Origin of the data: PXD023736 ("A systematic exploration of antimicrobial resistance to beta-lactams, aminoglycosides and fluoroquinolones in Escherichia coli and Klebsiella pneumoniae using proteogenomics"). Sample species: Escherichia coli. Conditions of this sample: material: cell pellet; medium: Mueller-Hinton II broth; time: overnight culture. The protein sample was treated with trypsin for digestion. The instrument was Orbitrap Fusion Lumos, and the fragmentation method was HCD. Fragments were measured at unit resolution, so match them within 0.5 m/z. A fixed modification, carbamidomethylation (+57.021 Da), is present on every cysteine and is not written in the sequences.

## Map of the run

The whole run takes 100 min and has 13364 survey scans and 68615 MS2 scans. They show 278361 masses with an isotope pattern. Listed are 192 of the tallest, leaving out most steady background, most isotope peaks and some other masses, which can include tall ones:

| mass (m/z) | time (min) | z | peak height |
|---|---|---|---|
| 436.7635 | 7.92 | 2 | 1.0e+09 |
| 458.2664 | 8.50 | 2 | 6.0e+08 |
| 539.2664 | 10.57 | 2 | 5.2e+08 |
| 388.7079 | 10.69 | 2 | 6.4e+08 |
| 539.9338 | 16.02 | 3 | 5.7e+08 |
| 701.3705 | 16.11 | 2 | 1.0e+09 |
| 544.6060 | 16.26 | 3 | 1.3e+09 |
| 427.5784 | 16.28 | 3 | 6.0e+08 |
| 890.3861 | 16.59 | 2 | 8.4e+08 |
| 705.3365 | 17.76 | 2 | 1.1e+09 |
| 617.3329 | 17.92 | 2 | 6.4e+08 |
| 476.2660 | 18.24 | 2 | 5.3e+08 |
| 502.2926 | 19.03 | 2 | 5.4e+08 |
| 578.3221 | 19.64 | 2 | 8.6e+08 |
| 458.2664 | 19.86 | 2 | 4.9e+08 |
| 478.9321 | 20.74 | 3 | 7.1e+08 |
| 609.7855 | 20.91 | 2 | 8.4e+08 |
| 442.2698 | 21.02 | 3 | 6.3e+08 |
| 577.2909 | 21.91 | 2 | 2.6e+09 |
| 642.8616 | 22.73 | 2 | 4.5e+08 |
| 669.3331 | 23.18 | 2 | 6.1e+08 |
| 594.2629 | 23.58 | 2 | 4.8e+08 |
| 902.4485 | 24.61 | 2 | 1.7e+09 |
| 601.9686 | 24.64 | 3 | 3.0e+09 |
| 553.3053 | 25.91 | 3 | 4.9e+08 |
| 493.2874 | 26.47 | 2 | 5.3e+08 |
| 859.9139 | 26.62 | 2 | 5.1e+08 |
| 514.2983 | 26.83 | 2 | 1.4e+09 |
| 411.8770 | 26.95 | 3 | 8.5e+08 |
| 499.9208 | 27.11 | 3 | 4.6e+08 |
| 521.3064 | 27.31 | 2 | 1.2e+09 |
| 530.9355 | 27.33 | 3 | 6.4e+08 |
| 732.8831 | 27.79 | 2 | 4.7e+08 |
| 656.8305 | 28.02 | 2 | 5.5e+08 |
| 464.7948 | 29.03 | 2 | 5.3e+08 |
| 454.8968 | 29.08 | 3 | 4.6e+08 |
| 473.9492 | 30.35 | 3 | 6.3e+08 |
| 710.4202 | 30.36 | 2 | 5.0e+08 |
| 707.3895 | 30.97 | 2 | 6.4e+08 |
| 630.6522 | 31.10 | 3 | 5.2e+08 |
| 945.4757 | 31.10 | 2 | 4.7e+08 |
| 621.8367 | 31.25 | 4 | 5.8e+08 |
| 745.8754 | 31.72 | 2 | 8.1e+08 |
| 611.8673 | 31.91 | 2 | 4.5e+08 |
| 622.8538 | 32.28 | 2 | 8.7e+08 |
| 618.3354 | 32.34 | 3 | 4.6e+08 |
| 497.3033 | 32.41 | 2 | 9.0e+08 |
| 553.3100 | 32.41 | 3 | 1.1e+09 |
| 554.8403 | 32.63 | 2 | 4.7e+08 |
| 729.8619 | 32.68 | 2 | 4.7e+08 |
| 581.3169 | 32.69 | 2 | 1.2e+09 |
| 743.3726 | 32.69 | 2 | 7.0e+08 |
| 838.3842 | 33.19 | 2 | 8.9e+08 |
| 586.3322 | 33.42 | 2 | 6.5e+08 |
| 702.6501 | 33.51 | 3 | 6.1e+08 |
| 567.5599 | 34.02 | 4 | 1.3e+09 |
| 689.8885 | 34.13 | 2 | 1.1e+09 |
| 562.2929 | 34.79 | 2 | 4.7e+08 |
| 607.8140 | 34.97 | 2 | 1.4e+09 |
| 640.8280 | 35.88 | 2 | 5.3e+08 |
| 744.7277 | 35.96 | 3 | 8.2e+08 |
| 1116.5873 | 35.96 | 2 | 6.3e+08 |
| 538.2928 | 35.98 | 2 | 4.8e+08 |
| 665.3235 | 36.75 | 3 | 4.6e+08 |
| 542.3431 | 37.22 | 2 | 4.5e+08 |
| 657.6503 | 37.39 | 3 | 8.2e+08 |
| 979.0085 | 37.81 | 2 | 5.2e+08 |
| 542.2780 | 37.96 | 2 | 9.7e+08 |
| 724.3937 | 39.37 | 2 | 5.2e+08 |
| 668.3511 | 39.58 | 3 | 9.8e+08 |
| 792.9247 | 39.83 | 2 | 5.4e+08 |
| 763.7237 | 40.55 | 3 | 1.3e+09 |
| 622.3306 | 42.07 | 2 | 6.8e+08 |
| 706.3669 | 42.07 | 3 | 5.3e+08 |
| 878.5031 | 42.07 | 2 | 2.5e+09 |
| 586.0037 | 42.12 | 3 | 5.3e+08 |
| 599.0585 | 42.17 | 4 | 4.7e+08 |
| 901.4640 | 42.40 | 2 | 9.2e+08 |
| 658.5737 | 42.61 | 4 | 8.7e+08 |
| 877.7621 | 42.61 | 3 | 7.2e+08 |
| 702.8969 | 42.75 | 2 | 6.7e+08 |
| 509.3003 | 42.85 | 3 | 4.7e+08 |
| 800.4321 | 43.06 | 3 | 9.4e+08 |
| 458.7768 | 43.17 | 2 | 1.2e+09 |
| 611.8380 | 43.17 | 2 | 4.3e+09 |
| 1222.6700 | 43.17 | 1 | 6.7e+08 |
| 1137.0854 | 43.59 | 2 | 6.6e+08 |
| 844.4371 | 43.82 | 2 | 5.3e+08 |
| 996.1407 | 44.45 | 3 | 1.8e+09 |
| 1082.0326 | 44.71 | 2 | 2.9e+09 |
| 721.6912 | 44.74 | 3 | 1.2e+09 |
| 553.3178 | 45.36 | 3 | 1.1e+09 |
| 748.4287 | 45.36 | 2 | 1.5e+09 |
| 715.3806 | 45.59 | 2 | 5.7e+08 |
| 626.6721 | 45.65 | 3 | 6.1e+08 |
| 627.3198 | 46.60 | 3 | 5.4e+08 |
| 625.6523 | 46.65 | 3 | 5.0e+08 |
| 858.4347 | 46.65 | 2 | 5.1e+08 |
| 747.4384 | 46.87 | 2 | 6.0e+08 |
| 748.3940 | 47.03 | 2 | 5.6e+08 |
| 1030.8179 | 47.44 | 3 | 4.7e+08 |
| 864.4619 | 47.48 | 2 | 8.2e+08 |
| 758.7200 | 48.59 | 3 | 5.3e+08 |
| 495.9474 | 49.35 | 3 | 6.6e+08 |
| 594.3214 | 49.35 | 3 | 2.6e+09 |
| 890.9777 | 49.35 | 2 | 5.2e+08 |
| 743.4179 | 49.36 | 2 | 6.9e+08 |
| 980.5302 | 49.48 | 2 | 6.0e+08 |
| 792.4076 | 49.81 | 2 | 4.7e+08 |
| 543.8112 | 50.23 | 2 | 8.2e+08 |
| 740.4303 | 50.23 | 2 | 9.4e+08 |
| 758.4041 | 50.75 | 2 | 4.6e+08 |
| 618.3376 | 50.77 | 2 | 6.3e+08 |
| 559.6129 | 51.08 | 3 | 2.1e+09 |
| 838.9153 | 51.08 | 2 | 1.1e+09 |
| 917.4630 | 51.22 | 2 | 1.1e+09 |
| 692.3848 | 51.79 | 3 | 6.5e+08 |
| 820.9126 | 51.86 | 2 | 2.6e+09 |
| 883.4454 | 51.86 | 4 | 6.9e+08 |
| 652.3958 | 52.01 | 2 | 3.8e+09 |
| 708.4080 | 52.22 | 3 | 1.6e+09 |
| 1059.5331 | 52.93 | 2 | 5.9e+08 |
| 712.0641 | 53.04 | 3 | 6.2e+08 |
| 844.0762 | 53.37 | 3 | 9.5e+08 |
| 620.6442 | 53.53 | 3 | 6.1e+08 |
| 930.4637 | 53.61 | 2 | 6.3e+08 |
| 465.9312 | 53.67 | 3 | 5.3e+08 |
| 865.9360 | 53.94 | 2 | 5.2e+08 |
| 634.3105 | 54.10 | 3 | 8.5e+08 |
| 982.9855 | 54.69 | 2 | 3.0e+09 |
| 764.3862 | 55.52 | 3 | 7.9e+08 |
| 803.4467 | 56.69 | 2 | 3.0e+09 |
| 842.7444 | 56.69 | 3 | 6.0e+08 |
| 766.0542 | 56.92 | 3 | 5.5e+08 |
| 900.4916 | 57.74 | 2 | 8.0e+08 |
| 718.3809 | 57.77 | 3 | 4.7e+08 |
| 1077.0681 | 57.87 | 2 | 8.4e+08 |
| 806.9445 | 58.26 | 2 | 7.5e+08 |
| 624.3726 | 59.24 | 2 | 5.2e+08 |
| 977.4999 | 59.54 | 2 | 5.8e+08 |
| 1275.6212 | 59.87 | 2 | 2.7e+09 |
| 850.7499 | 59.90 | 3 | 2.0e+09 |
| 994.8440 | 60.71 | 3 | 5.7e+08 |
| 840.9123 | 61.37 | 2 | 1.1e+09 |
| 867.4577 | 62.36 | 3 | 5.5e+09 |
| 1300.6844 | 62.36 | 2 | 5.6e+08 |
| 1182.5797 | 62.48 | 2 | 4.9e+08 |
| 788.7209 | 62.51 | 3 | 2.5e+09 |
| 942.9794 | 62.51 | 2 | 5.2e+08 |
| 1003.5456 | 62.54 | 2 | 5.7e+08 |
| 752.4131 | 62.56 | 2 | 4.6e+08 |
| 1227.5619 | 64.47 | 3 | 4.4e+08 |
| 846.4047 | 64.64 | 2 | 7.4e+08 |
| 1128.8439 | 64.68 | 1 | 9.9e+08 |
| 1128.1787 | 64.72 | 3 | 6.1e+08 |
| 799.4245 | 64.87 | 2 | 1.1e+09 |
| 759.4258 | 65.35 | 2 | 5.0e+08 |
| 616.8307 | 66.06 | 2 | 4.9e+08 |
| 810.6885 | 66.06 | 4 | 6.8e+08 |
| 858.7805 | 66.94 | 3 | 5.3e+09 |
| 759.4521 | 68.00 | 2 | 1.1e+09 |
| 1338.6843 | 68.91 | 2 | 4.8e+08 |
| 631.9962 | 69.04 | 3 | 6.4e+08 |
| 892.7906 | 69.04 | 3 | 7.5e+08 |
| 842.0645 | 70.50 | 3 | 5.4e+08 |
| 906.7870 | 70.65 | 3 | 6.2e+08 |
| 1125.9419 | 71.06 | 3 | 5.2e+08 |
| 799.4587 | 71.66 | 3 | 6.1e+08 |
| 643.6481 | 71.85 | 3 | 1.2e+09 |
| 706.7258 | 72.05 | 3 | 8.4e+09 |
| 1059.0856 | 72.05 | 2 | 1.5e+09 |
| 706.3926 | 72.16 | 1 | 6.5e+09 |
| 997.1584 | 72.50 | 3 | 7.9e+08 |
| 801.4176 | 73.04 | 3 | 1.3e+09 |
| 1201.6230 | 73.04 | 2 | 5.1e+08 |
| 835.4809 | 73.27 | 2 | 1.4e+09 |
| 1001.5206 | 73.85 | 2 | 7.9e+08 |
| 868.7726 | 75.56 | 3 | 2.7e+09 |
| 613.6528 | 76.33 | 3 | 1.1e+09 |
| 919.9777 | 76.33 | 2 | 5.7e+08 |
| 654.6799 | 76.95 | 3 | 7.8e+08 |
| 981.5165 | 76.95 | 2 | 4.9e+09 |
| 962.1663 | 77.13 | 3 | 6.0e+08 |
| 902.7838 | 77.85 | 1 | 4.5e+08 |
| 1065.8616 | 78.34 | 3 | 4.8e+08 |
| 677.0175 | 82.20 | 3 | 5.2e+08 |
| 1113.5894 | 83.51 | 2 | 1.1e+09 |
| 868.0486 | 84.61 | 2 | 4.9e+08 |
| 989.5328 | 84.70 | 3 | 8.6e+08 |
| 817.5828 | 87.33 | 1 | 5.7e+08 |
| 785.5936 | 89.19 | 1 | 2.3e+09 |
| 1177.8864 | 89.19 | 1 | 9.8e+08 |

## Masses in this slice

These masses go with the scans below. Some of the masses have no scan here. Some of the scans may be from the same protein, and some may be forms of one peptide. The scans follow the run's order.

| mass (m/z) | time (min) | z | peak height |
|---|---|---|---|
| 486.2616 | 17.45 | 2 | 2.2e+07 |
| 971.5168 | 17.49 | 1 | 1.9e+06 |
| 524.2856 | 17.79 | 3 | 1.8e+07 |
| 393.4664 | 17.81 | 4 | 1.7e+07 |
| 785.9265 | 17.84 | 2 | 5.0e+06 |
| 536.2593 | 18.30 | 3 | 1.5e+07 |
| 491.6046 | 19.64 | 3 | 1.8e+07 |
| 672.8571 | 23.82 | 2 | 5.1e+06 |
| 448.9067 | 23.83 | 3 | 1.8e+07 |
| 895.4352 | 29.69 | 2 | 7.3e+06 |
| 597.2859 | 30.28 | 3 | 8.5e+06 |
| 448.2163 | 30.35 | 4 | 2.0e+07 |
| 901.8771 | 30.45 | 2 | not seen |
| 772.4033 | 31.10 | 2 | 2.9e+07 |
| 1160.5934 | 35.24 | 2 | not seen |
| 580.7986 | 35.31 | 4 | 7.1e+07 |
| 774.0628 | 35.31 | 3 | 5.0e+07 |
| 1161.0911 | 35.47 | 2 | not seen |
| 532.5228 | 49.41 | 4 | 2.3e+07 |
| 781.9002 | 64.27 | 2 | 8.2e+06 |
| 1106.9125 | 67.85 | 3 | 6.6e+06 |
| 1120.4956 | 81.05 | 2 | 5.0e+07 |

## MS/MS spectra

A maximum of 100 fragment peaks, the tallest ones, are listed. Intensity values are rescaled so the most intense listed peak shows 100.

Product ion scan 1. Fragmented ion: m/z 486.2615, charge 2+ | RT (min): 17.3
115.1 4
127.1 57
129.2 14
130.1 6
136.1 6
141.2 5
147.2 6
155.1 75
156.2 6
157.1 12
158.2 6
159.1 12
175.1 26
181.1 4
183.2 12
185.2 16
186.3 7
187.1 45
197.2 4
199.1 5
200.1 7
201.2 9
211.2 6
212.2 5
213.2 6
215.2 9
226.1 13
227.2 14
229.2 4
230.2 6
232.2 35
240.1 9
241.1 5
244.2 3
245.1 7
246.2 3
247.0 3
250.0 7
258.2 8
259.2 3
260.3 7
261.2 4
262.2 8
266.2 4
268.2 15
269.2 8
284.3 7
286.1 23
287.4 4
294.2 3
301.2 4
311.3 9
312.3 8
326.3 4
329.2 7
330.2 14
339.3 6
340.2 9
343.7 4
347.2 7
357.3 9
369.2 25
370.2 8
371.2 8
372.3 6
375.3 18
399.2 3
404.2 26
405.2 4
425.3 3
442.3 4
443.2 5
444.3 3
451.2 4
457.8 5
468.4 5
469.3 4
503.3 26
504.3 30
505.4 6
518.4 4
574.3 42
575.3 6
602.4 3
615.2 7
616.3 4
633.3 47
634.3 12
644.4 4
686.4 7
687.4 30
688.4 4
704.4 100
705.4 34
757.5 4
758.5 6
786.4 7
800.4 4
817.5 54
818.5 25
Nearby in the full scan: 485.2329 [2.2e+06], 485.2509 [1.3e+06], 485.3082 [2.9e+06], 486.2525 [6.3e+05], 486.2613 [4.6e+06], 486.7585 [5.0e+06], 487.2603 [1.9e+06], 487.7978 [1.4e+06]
Peaks accounted for: a2+ (127.1); b2+ (155.1); y1-H2O+ (157.1); y1+ (175.1); a3+ (240.1); y2-NH3+ (245.1); y2+ (262.2); b3+ (268.2); b4+ (339.3); y3-H2O+ (357.3); y3+ (375.3); y4+ (504.3); y4+ iso1 (505.4); y5+ (633.3); y5+ iso1 (634.3); y6-H2O+ (686.4); y6-NH3+ (687.4); y6-NH3+ iso1 (688.4); y6+ (704.4); y6+ iso1 (705.4); y7-NH3+ (800.4); y7+ (817.5); y7+ iso1 (818.5)
Putative IDs:
1. GPLAEEISR, probability 0.99

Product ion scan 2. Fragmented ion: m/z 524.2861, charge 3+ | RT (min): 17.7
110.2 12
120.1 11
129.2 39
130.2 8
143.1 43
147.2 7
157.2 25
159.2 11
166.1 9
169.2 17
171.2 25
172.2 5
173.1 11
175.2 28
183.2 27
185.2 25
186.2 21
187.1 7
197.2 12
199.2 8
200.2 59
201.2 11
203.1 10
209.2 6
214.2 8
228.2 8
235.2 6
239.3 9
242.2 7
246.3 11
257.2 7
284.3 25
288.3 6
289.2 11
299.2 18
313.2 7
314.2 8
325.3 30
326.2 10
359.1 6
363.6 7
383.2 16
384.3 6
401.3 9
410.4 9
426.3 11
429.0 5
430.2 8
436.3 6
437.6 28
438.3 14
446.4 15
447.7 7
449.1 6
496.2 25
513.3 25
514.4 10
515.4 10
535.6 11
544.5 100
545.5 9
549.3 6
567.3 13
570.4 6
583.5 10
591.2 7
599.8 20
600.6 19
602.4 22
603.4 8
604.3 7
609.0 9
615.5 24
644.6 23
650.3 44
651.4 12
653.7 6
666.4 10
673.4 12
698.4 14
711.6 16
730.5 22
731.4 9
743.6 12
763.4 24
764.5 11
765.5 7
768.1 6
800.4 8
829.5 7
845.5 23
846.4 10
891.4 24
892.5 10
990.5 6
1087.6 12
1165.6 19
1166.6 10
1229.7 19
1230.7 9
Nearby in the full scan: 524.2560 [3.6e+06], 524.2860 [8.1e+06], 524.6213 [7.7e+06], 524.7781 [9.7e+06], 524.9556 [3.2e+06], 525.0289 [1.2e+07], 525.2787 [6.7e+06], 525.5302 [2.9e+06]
Peaks accounted for: imm(H) (110.2); a2+ (143.1); y1-H2O+ (157.2); b2+ (171.2); y1+ (175.2); y2-H2O+ (214.2); y5++ (257.2); b3+ (284.3); y3+ (289.2); y4+ (426.3); y8++ (446.4); y5+ (513.3); y5+ iso1 (514.4); y10++ (544.5); y11++ (609.0); y12++ (644.6); y6+ (650.3); y6+ iso1 (651.4); y7+ (763.4); y7+ iso1 (764.5); y8+ (891.4); y8+ iso1 (892.5); y9+ (990.5); y10+ (1087.6)
Putative IDs:
1. GLLAEPVQIHSHGGR, probability 0.99

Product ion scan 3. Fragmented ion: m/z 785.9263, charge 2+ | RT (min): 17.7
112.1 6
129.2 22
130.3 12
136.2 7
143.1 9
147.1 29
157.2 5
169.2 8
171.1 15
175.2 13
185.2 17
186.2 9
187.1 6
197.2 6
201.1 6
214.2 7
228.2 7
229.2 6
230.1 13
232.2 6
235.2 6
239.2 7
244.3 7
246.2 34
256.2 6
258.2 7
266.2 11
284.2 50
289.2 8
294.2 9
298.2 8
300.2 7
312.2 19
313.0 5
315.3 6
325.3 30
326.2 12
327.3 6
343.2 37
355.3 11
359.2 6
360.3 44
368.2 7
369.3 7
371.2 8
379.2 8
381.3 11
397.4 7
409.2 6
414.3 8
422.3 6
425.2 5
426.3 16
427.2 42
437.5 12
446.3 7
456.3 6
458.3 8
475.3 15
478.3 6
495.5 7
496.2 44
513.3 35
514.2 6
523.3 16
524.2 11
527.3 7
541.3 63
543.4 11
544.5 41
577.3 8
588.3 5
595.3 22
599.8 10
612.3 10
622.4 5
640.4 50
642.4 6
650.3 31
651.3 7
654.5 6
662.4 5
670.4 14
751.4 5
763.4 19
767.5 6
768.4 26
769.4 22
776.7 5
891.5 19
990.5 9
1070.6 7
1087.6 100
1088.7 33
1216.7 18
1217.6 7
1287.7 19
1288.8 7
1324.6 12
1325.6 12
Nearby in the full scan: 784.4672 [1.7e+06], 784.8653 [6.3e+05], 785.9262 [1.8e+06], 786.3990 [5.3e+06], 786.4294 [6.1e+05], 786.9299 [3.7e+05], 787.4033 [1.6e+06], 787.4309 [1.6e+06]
The same neutral mass as scan 2, in a different charge state and at about the same time. The peaks in common include that scan's y5+, y6+, y7+, y8+, y8++, y9+, y10+ and y10++.
Peaks accounted for: a2+ (143.1); y1-H2O+ (157.2); b2+ (171.1); y1+ (175.2); y2-H2O+ (214.2); y2+ (232.2); a3+ (256.2); b3-H2O+ (266.2); b3+ (284.2); y3+ (289.2); b4+ (355.3); y4-NH3+ (409.2); y4+ (426.3); y8++ (446.3); a5+ (456.3); y9++ or y5-NH3+ (496.2); y5+ (513.3); y5+ iso1 (514.2); y10++ (544.5); y11-H2O++ (599.8); y6+ (650.3); y6+ iso1 (651.3); b7-H2O+ (662.4); b13++ (670.4); y7+ (763.4); y8+ (891.5); y9+ (990.5); y10-NH3+ (1070.6); y10+ (1087.6); y10+ iso1 (1088.7); y11+ (1216.7); y11+ iso1 (1217.6); y12+ (1287.7); y12+ iso1 (1288.8)
Putative IDs:
1. GLLAEPVQIHSHGGR, probability 0.99

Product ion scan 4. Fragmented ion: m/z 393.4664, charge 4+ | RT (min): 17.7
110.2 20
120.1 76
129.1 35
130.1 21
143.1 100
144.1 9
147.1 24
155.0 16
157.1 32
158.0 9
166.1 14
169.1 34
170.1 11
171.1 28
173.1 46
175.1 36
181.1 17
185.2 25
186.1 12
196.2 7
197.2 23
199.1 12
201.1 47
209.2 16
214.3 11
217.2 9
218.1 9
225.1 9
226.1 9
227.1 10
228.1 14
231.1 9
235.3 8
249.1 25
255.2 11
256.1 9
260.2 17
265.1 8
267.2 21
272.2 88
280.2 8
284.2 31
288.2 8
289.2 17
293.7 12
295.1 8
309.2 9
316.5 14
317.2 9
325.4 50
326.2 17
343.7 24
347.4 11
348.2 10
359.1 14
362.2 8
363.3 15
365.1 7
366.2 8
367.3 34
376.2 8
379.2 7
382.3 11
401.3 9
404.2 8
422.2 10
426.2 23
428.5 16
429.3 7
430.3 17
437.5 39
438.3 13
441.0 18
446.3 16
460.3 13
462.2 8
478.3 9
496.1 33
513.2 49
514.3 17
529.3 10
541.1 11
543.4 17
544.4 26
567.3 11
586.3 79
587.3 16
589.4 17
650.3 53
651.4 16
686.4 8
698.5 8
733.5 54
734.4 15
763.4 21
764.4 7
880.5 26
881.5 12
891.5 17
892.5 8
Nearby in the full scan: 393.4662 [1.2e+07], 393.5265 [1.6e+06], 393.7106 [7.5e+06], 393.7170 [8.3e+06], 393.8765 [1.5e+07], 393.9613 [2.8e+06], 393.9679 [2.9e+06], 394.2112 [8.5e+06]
The same neutral mass as scan 2, in a different charge state and at about the same time. The peaks in common include that scan's y3+, y4+, y5+, y6+, y7+, y8+, y8++ and y10++.
Peaks accounted for: imm(H) (110.2); a2+ (143.1); y1-H2O+ (157.1); b2+ (171.1); y1+ (175.1); b3+ (284.2); y3+ (289.2); y7++ (382.3); y4+ (426.2); y8++ (446.3); y9++ (496.1); y5+ (513.2); y5+ iso1 (514.3); y10++ (544.4); y6+ (650.3); y6+ iso1 (651.4); y7+ (763.4); y7+ iso1 (764.4); y8+ (891.5); y8+ iso1 (892.5)
Putative IDs:
1. GLLAEPVQIHSHGGR, probability 0.99

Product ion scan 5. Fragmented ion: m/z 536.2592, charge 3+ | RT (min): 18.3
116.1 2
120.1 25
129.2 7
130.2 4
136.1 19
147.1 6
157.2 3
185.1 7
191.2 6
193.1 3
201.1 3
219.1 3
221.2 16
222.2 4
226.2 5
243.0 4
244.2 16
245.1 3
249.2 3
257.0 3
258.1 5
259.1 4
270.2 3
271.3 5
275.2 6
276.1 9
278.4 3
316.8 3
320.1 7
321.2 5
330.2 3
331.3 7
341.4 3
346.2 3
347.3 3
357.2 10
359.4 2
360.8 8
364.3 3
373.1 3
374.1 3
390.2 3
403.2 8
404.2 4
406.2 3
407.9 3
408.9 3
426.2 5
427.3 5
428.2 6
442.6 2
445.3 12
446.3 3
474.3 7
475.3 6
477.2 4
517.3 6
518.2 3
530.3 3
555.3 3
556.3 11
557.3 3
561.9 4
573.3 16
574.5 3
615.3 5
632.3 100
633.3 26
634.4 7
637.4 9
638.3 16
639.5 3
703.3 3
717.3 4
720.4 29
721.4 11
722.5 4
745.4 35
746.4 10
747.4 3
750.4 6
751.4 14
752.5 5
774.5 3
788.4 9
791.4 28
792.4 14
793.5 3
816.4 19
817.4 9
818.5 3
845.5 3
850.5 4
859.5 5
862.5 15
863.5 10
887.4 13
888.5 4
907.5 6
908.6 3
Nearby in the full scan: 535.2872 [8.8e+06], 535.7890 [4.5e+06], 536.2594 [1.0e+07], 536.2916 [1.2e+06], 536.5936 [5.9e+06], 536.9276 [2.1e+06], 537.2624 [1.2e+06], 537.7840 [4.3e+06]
Peaks accounted for: imm(F) (120.1); y1+ (147.1); y2+ (244.2); y3+ (331.3); b3+ (357.2); y6++ (360.8); y4+ (445.3); y4+ iso1 (446.3); b4+ (517.3); y5-H2O+ (555.3); y5-NH3+ (556.3); y5-NH3+ iso1 (557.3); y5+ (573.3); y5+ iso1 (574.5); b5-NH3+ (615.3); b5+ (632.3); b5+ iso1 (633.3); y6+ (720.4); y6+ iso1 (721.4); b6+ (745.4); b6+ iso1 (746.4); y7+ (791.4); y7+ iso1 (792.4); b7+ (816.4); b7+ iso1 (817.4); y8+ (862.5); y8+ iso1 (863.5); b8+ (887.4); b8+ iso1 (888.5)
Putative IDs:
1. RAECDLAAFQNSPK, probability 0.99

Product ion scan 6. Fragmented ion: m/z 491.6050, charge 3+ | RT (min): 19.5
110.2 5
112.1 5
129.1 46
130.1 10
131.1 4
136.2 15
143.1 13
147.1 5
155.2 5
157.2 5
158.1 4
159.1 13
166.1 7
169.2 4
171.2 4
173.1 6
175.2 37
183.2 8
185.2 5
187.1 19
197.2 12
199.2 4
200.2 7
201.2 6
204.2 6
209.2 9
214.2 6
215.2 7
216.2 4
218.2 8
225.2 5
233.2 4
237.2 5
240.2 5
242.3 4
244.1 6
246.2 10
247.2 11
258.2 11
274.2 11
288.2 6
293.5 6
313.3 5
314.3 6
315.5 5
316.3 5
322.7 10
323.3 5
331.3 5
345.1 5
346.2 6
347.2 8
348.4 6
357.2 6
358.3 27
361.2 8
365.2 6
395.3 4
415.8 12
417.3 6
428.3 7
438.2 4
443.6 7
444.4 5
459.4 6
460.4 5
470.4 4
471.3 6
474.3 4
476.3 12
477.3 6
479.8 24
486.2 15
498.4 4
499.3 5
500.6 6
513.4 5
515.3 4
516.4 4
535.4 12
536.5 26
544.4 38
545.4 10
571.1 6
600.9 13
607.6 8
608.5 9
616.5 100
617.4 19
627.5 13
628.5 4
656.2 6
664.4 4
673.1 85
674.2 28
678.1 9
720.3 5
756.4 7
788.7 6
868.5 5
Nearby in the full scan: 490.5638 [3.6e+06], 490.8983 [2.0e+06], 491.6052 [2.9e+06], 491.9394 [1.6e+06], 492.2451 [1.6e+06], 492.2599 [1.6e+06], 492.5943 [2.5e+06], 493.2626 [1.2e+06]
Peaks accounted for: y1+ (175.2); b2+ (242.3); y4++ (258.2); y5++ (322.7); y2+ (331.3); b8++ (479.8); y9++ (536.5); y10++ (616.5); y11++ (673.1)
Putative IDs:
1. KLCANLEEAIRR, probability 0.99

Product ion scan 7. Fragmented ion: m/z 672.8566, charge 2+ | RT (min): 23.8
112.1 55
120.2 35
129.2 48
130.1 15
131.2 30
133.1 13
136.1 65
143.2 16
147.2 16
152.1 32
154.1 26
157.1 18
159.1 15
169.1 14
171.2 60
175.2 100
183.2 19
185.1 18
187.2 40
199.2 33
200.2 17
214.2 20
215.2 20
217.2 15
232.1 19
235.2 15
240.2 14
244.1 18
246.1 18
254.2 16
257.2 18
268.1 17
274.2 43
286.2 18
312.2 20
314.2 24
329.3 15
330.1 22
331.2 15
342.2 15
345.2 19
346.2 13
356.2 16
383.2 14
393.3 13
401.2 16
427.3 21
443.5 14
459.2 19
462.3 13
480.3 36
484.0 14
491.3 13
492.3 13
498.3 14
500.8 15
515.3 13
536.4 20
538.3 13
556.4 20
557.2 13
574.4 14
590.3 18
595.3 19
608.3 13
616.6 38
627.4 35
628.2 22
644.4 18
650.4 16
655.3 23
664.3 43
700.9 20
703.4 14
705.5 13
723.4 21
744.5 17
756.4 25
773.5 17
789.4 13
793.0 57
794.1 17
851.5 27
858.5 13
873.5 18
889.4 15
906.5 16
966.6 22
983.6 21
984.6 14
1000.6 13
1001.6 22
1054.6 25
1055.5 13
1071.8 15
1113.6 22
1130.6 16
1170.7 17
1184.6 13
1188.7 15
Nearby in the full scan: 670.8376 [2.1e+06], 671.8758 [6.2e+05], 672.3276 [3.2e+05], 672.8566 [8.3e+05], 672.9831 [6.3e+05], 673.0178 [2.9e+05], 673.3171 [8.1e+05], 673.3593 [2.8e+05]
Peaks accounted for: y1-H2O+ (157.1); y1+ (175.2); a2+ (246.1); b2+ (274.2); b3+ (345.2); y3-NH3+ (427.3); b4+ (459.2); y4-NH3+ (498.3); y4+ (515.3); y10++ (616.6); y5+ (644.4); y6+ (773.5); y8+ (1000.6); y9+ (1071.8); b10+ (1170.7)
Putative IDs:
1. LCANLEEAIRR, probability 0.99

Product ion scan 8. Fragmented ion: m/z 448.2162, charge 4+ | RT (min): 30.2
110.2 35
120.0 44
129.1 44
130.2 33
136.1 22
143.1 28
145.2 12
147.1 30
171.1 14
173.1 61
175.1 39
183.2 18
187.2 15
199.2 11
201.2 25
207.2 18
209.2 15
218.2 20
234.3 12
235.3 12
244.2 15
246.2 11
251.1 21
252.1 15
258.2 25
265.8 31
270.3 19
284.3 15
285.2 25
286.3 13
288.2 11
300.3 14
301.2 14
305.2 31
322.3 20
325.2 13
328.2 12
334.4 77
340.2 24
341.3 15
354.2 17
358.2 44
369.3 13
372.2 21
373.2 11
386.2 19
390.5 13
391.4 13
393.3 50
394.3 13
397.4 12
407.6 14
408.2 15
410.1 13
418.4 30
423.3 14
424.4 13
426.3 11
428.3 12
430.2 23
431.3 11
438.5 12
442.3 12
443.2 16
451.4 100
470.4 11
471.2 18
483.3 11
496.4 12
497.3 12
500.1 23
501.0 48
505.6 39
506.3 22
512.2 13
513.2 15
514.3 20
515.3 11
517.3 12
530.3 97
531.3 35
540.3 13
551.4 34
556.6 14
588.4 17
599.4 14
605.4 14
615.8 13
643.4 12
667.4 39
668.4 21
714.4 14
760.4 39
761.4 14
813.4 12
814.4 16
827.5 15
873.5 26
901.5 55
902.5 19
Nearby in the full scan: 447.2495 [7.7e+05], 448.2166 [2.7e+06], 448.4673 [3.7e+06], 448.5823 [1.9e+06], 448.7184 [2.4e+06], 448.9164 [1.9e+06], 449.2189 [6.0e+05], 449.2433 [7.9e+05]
Peaks accounted for: imm(H) (110.2); imm(F) (120.0); b2+ (145.2); y1+ (175.1); b3+ (258.2); y4++ (265.8); y2+ (322.3); y8+++ or y5++ (334.4); b4-NH3+ (369.3); b4+ (386.2); y3+ (393.3); y3+ iso1 (394.3); y7++ (451.4); y8++ (501.0); y4+ (530.3); y4+ iso1 (531.3); b6-H2O+ (540.3); y9++ (551.4); y5+ (667.4); y5+ iso1 (668.4); y6+ (814.4); y7+ (901.5); y7+ iso1 (902.5)
Putative IDs:
1. SGLQDGMTVSFHHAFR, probability 0.99

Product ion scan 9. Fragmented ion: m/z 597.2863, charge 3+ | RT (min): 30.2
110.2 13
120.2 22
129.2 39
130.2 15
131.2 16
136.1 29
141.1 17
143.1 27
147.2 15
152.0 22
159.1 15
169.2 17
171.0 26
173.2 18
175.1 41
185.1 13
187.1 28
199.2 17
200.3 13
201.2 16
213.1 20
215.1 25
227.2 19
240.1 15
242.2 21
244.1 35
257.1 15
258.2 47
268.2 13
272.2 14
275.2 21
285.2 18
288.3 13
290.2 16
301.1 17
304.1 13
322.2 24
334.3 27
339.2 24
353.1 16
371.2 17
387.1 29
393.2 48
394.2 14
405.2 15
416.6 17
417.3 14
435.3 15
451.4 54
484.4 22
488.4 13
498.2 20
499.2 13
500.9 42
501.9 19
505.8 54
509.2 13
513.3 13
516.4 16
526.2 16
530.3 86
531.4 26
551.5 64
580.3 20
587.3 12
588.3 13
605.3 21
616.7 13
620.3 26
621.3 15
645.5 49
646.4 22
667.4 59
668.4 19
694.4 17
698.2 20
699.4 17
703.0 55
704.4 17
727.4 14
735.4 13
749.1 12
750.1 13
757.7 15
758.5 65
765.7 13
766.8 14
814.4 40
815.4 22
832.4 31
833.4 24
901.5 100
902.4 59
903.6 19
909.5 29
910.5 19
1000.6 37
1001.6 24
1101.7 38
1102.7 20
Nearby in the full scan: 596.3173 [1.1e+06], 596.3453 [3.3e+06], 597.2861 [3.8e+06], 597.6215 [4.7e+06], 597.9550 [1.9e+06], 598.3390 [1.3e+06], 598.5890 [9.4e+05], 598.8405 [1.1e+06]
Same neutral mass as scan 8, in a different charge state and at about the same time. Shared peaks include that scan's y3+, y4+, y5+, y6+, y7+, y7++, y8++ and y9++.
Peaks accounted for: imm(H) (110.2); imm(F) (120.2); y1+ (175.1); b3-H2O+ (240.1); b3+ (258.2); y2+ (322.2); y5++ or y8+++ (334.3); y3+ (393.2); y3+ iso1 (394.2); y7++ (451.4); y8++ (500.9); y4+ (530.3); y4+ iso1 (531.4); y9++ (551.5); y11++ (645.5); y5+ (667.4); y5+ iso1 (668.4); b13++ (699.4); y12++ (703.0); y6+ (814.4); y6+ iso1 (815.4); y7+ (901.5); y7+ iso1 (902.4); y8+ (1000.6); y8+ iso1 (1001.6); y9+ (1101.7); y9+ iso1 (1102.7)
Putative IDs:
1. SGLQDGMTVSFHHAFR, probability 0.99

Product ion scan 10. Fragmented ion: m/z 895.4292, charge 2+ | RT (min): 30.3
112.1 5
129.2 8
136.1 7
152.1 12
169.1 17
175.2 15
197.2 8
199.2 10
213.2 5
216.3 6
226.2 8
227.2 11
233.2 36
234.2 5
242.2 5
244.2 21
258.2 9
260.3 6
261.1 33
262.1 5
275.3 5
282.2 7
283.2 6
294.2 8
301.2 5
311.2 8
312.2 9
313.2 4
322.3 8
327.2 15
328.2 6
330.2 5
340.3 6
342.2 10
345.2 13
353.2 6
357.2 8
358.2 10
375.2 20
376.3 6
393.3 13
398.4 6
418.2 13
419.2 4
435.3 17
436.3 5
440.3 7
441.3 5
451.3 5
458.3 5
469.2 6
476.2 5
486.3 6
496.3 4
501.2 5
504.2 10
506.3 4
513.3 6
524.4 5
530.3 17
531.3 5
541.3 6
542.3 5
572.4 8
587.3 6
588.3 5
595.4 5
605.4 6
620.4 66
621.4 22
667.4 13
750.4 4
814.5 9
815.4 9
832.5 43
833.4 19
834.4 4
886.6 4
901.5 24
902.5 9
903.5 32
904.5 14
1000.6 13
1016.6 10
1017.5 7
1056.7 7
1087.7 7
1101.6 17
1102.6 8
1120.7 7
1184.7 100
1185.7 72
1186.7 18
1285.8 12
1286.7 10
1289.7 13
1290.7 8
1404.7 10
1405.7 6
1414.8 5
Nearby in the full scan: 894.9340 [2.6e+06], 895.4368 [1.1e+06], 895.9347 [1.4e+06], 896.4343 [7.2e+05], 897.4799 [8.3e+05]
The same neutral mass as scan 9, in a different charge state and at about the same time. Recurring here: that scan's y2+, y3+, y4+, y5+, y6+, y7+, y8+ and y9+.
Peaks accounted for: y1+ (175.2); b3+ (258.2); y2+ (322.3); a4+ (358.2); y3-H2O+ (375.2); y3+ (393.3); y4-NH3+ (513.3); y4+ (530.3); y4+ iso1 (531.3); b6-NH3+ (541.3); y5+ (667.4); y6+ (814.5); p-H2O++ (886.6); y7+ (901.5); y7+ iso1 (902.5); y8+ (1000.6); y9+ (1101.6); y9+ iso1 (1102.6); y11+ (1289.7); y11+ iso1 (1290.7); y12+ (1404.7); y12+ iso1 (1405.7)
Putative IDs:
1. SGLQDGMTVSFHHAFR, probability 0.90
2. M[Oxidation]LNETPALAPDGQPYR as its M+1 isotope, probability 0.05
More than one peptide fits the precursor and some of the fragments.

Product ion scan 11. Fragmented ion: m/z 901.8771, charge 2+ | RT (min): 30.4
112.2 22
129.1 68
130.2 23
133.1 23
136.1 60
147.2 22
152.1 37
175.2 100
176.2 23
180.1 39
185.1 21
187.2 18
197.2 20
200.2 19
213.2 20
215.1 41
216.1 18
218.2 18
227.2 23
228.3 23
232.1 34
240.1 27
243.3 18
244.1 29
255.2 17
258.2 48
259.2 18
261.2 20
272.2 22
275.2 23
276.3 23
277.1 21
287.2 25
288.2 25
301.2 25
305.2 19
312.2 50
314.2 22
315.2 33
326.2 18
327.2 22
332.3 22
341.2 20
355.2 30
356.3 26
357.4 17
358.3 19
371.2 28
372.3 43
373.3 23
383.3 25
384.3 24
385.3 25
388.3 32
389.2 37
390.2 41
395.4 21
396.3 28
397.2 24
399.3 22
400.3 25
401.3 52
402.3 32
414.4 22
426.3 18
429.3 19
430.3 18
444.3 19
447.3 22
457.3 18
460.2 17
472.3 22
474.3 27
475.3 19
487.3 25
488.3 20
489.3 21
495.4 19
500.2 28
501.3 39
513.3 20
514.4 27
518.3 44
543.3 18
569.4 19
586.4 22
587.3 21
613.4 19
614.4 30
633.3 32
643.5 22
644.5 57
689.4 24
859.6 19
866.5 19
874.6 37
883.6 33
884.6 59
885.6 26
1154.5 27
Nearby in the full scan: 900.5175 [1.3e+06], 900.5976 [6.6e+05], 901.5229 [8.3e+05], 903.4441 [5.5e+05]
Peaks accounted for: y1-H2O+ (129.1); imm(Y) (136.1); y1+ (147.2); y2-H2O+ (200.2); y2+ (218.2); b2+ (232.1); y3-H2O+ (314.2); y3+ (332.3); y4-H2O+ (429.3); y4+ (447.3); y5+ (518.3); y6+ (633.3); y16++ (866.5); y11+ (1154.5)
Putative IDs:
1. ACCGSLGYAMVDADNAK, probability 0.90

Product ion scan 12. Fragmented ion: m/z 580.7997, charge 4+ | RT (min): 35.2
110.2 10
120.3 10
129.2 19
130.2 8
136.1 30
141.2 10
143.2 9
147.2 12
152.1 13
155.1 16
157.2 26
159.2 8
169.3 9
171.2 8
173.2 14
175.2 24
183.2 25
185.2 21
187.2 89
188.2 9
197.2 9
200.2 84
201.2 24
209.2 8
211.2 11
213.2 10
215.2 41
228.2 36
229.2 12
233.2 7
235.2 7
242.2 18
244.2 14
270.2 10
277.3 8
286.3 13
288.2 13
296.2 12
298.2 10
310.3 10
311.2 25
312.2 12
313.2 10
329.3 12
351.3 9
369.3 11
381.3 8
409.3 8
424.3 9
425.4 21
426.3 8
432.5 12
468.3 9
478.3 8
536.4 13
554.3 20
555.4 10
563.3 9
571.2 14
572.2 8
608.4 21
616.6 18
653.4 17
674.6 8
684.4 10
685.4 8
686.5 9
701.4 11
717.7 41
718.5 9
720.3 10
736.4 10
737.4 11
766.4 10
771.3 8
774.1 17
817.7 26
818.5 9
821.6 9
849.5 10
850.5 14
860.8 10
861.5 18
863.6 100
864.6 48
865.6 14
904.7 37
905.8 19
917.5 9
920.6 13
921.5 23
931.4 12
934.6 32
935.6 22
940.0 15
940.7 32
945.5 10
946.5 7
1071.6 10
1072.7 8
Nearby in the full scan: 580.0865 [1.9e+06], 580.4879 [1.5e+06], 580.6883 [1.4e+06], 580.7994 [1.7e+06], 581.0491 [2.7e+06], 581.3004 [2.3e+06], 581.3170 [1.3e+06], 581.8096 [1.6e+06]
Peaks accounted for: imm(H) (110.2); y1-H2O+ (157.2); y1+ (175.2); a2+ (200.2); b2-NH3+ (211.2); b2+ (228.2); y2-H2O+ (270.2); y2+ (288.2); b3-H2O+ (311.2); b3+ (329.3); b4-H2O+ (424.3); y3+ (425.4); y3+ iso1 (426.3); y7++ (432.5); y4+ (554.3); y5+ (653.4); y12++ (717.7); y6+ (766.4); y13++ (774.1); y14++ (817.7); y7+ (863.6); y7+ iso1 (864.6); y16++ (904.7); y8+ (934.6); y8+ iso1 (935.6); y9+ (1071.6); y9+ iso1 (1072.7)
Putative IDs:
1. NLTLASSSLSDCHAPLVEHIR, probability 0.99

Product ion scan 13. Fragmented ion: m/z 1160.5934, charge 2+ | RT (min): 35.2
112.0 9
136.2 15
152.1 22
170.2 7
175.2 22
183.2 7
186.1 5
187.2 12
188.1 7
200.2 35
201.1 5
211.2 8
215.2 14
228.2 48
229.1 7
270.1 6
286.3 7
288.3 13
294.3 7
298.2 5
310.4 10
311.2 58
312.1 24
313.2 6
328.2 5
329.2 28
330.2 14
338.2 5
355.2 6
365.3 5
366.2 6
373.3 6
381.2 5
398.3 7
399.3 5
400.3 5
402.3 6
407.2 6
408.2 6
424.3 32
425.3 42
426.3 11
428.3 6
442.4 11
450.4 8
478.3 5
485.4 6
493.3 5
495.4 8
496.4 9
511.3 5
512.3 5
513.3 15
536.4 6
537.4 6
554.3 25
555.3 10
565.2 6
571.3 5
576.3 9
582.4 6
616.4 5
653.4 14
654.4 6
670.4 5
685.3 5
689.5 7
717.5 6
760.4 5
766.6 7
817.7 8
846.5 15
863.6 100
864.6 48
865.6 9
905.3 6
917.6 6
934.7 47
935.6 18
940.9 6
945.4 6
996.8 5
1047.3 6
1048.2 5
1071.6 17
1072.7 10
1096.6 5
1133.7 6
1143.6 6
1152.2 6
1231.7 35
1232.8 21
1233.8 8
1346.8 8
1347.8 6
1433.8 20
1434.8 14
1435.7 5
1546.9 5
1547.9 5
The same neutral mass as scan 12, at another charge and at about the same time. The peaks in common include scan 12's y4+, y5+, y6+, y7+, y8+, y9+, y12++ and y14++.
Peaks accounted for: y1+ (175.2); a2+ (200.2); b2-NH3+ (211.2); b2+ (228.2); y2-H2O+ (270.1); y2+ (288.3); b3-H2O+ (311.2); b3+ (329.2); y3-H2O+ (407.2); y3-NH3+ (408.2); b4-H2O+ (424.3); y3+ (425.3); y3+ iso1 (426.3); b4+ (442.4); a5+ (485.4); b5-H2O+ (495.4); b5-NH3+ (496.4); b5+ (513.3); y4-H2O+ (536.4); y4-NH3+ (537.4); y4+ (554.3); y4+ iso1 (555.3); b6-H2O+ (582.4); y10++ (616.4); y5+ (653.4); y5+ iso1 (654.4); b7-NH3+ (670.4); y12++ (717.5); y6+ (766.6); y14++ (817.7); y7-NH3+ (846.5); y7+ (863.6); y7+ iso1 (864.6); y8-NH3+ (917.6); y8+ (934.7); y8+ iso1 (935.6); y9+ (1071.6); y9+ iso1 (1072.7); y10+ (1231.7); y10+ iso1 (1232.8); y11+ (1346.8); y11+ iso1 (1347.8); y12+ (1433.8); y12+ iso1 (1434.8); y13+ (1546.9); y13+ iso1 (1547.9)
Putative IDs:
1. NLTLASSSLSDCHAPLVEHIR, probability 0.99

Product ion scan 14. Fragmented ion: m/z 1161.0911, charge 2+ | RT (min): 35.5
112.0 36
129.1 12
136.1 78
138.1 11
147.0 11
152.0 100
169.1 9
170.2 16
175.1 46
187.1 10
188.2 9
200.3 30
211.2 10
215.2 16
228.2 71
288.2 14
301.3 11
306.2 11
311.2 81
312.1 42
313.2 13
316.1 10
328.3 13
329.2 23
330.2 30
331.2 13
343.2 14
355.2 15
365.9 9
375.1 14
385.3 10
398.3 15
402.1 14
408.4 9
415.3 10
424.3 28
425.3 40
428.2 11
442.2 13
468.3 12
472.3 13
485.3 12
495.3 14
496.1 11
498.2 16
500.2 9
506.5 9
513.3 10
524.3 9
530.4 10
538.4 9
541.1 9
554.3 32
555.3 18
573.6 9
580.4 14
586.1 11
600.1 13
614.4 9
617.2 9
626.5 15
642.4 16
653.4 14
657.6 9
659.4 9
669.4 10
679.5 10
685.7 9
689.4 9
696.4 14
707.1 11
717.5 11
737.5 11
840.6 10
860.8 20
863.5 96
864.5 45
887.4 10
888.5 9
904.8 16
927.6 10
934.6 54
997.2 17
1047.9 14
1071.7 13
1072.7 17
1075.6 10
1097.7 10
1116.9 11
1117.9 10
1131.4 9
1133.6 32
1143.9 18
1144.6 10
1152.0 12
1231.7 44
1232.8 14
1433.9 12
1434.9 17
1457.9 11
Peaks accounted for: y1+ (175.1); a2+ (200.3); b2-NH3+ (211.2); b2+ (228.2); y2+ (288.2); a3+ (301.3); b3-H2O+ (311.2); b3+ (329.2); b4-H2O+ (424.3); y3+ (425.3); b4+ (442.2); a5+ (485.3); b5-H2O+ (495.3); b5+ (513.3); y4+ (554.3); y5+ (653.4); a7+ (659.4); b7-H2O+ (669.4); y12++ (717.5); y7+ (863.5); y7+ iso1 (864.5); y8+ (934.6); y9+ (1071.7); y10+ (1231.7); y10+ iso1 (1232.8); y12+ (1433.9)
Putative IDs:
1. NLTLASSSLSDCHAPLVEHIR as its M+1 isotope, probability 0.99

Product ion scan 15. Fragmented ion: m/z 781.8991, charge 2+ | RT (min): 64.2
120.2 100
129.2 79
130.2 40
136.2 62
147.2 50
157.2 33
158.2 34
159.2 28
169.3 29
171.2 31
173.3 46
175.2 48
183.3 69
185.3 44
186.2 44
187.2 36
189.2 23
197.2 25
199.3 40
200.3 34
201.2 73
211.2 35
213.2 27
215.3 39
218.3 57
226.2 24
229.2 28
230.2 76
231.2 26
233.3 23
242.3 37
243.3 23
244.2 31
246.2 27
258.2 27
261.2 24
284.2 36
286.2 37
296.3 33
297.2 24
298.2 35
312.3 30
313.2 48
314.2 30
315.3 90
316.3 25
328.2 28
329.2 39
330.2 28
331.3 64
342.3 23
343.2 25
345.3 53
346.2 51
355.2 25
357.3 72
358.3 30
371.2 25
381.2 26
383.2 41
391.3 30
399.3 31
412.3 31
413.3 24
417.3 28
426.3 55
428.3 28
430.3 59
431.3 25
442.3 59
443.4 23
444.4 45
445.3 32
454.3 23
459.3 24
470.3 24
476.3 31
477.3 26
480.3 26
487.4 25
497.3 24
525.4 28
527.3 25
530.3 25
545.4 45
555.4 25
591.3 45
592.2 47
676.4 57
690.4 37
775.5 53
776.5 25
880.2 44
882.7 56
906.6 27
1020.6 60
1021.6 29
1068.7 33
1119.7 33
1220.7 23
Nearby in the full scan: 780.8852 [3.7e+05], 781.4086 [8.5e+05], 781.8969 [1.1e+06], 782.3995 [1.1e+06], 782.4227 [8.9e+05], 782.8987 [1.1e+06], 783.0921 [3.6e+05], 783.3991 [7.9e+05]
Peaks accounted for: y1-H2O+ (129.2); y1+ (147.2); y2+ (218.3); b3+ (230.2); y3+ (331.3); b4+ (343.2); y4-H2O+ (412.3); b5-H2O+ (426.3); y4+ (430.3); b5+ (444.4); b6-H2O+ (525.4); y5-H2O+ (527.3); y5+ (545.4); y6+ (676.4); y7+ (775.5); y7+ iso1 (776.5); y8+ (906.6); y9+ (1020.6); y9+ iso1 (1021.6); y10+ (1119.7); y11+ (1220.7)
Putative IDs:
1. GGDLTVNMVMDVIAK, probability 0.99

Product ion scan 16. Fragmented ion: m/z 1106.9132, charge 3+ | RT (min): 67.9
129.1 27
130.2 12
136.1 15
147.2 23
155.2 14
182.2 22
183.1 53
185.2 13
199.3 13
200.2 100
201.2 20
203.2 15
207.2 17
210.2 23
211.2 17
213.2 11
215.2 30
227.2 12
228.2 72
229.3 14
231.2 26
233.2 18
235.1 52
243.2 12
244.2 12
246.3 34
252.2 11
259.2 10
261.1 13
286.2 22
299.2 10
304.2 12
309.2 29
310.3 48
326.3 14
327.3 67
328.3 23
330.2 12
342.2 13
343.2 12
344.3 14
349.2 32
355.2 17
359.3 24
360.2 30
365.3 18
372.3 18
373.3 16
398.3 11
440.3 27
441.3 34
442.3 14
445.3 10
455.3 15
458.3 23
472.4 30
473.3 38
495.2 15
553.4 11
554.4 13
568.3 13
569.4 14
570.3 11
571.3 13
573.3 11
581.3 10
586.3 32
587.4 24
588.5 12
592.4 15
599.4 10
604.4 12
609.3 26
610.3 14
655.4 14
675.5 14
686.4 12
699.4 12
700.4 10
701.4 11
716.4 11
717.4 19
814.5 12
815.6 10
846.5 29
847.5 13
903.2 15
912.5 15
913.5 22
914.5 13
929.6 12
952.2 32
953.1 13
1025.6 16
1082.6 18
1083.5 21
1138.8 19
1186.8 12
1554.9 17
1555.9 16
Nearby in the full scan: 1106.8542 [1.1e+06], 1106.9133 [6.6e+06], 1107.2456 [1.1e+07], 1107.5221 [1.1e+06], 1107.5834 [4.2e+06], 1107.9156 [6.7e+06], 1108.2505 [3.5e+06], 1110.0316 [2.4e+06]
Peaks accounted for: y1-H2O+ (129.1); imm(Y) (136.1); y1+ (147.2); a2+ (200.2); b2+ (228.2); y2+ (246.3); a3+ (299.2); b3-H2O+ (309.2); b3-NH3+ (310.3); b3+ (327.3); y3+ (359.3); b4-H2O+ (440.3); b4-NH3+ (441.3); b4-NH3+ iso1 (442.3); b4+ (458.3); y4+ (472.4); b5-H2O+ (553.4); b5-NH3+ (554.4); y5-H2O+ (569.4); b5+ (571.3); y5+ (587.4); y5+ iso1 (588.5); b6-NH3+ (655.4); y6+ (686.4); y7+ (814.5); b8-H2O+ or y8-NH3+ (912.5); b8-NH3+ (913.5); b8-NH3+ iso1 (914.5); y8+ (929.6); y17++ (952.2); b9-H2O+ (1025.6); y20++ (1138.8); y14+ (1554.9); y14+ iso1 (1555.9)
Putative IDs:
1. QVVMLTEELLPYPHNPASIEQDQVDLIVK, probability 0.99

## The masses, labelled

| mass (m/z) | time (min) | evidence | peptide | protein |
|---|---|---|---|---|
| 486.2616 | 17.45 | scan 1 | GPLAEEISR | citF |
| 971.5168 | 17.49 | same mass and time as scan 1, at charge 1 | GPLAEEISR | citF |
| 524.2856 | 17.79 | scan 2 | GLLAEPVQIHSHGGR | citF |
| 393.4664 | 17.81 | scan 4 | GLLAEPVQIHSHGGR | citF |
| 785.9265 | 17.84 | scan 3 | GLLAEPVQIHSHGGR | citF |
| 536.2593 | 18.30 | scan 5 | RAECDLAAFQNSPK | citF |
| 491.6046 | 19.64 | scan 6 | KLCANLEEAIRR | citF |
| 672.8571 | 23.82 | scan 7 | LCANLEEAIRR | citF |
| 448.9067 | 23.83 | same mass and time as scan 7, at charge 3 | LCANLEEAIRR | citF |
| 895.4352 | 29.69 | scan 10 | SGLQDGMTVSFHHAFR | citF |
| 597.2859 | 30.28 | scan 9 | SGLQDGMTVSFHHAFR | citF |
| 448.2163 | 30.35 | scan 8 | SGLQDGMTVSFHHAFR | citF |
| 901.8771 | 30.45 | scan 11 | ACCGSLGYAMVDADNAK | a variant or close relative of citF |
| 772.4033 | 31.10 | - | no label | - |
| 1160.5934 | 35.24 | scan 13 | NLTLASSSLSDCHAPLVEHIR | citF |
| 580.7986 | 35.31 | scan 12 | NLTLASSSLSDCHAPLVEHIR | citF |
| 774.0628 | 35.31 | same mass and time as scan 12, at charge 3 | NLTLASSSLSDCHAPLVEHIR | citF |
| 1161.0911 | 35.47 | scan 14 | NLTLASSSLSDCHAPLVEHIR as its M+1 isotope | citF |
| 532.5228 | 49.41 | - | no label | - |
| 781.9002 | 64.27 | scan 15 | GGDLTVNMVMDVIAK | citF |
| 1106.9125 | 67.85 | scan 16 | QVVMLTEELLPYPHNPASIEQDQVDLIVK | citF |
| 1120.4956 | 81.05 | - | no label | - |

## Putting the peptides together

- Scans 1, 2, 3, 4, 5, 6, 7, 8, 9, 10, 11, 12, 13, 14, 15 and 16: 10 peptides of Citrate lyase alpha chain (citF, P75726) or of its close relatives.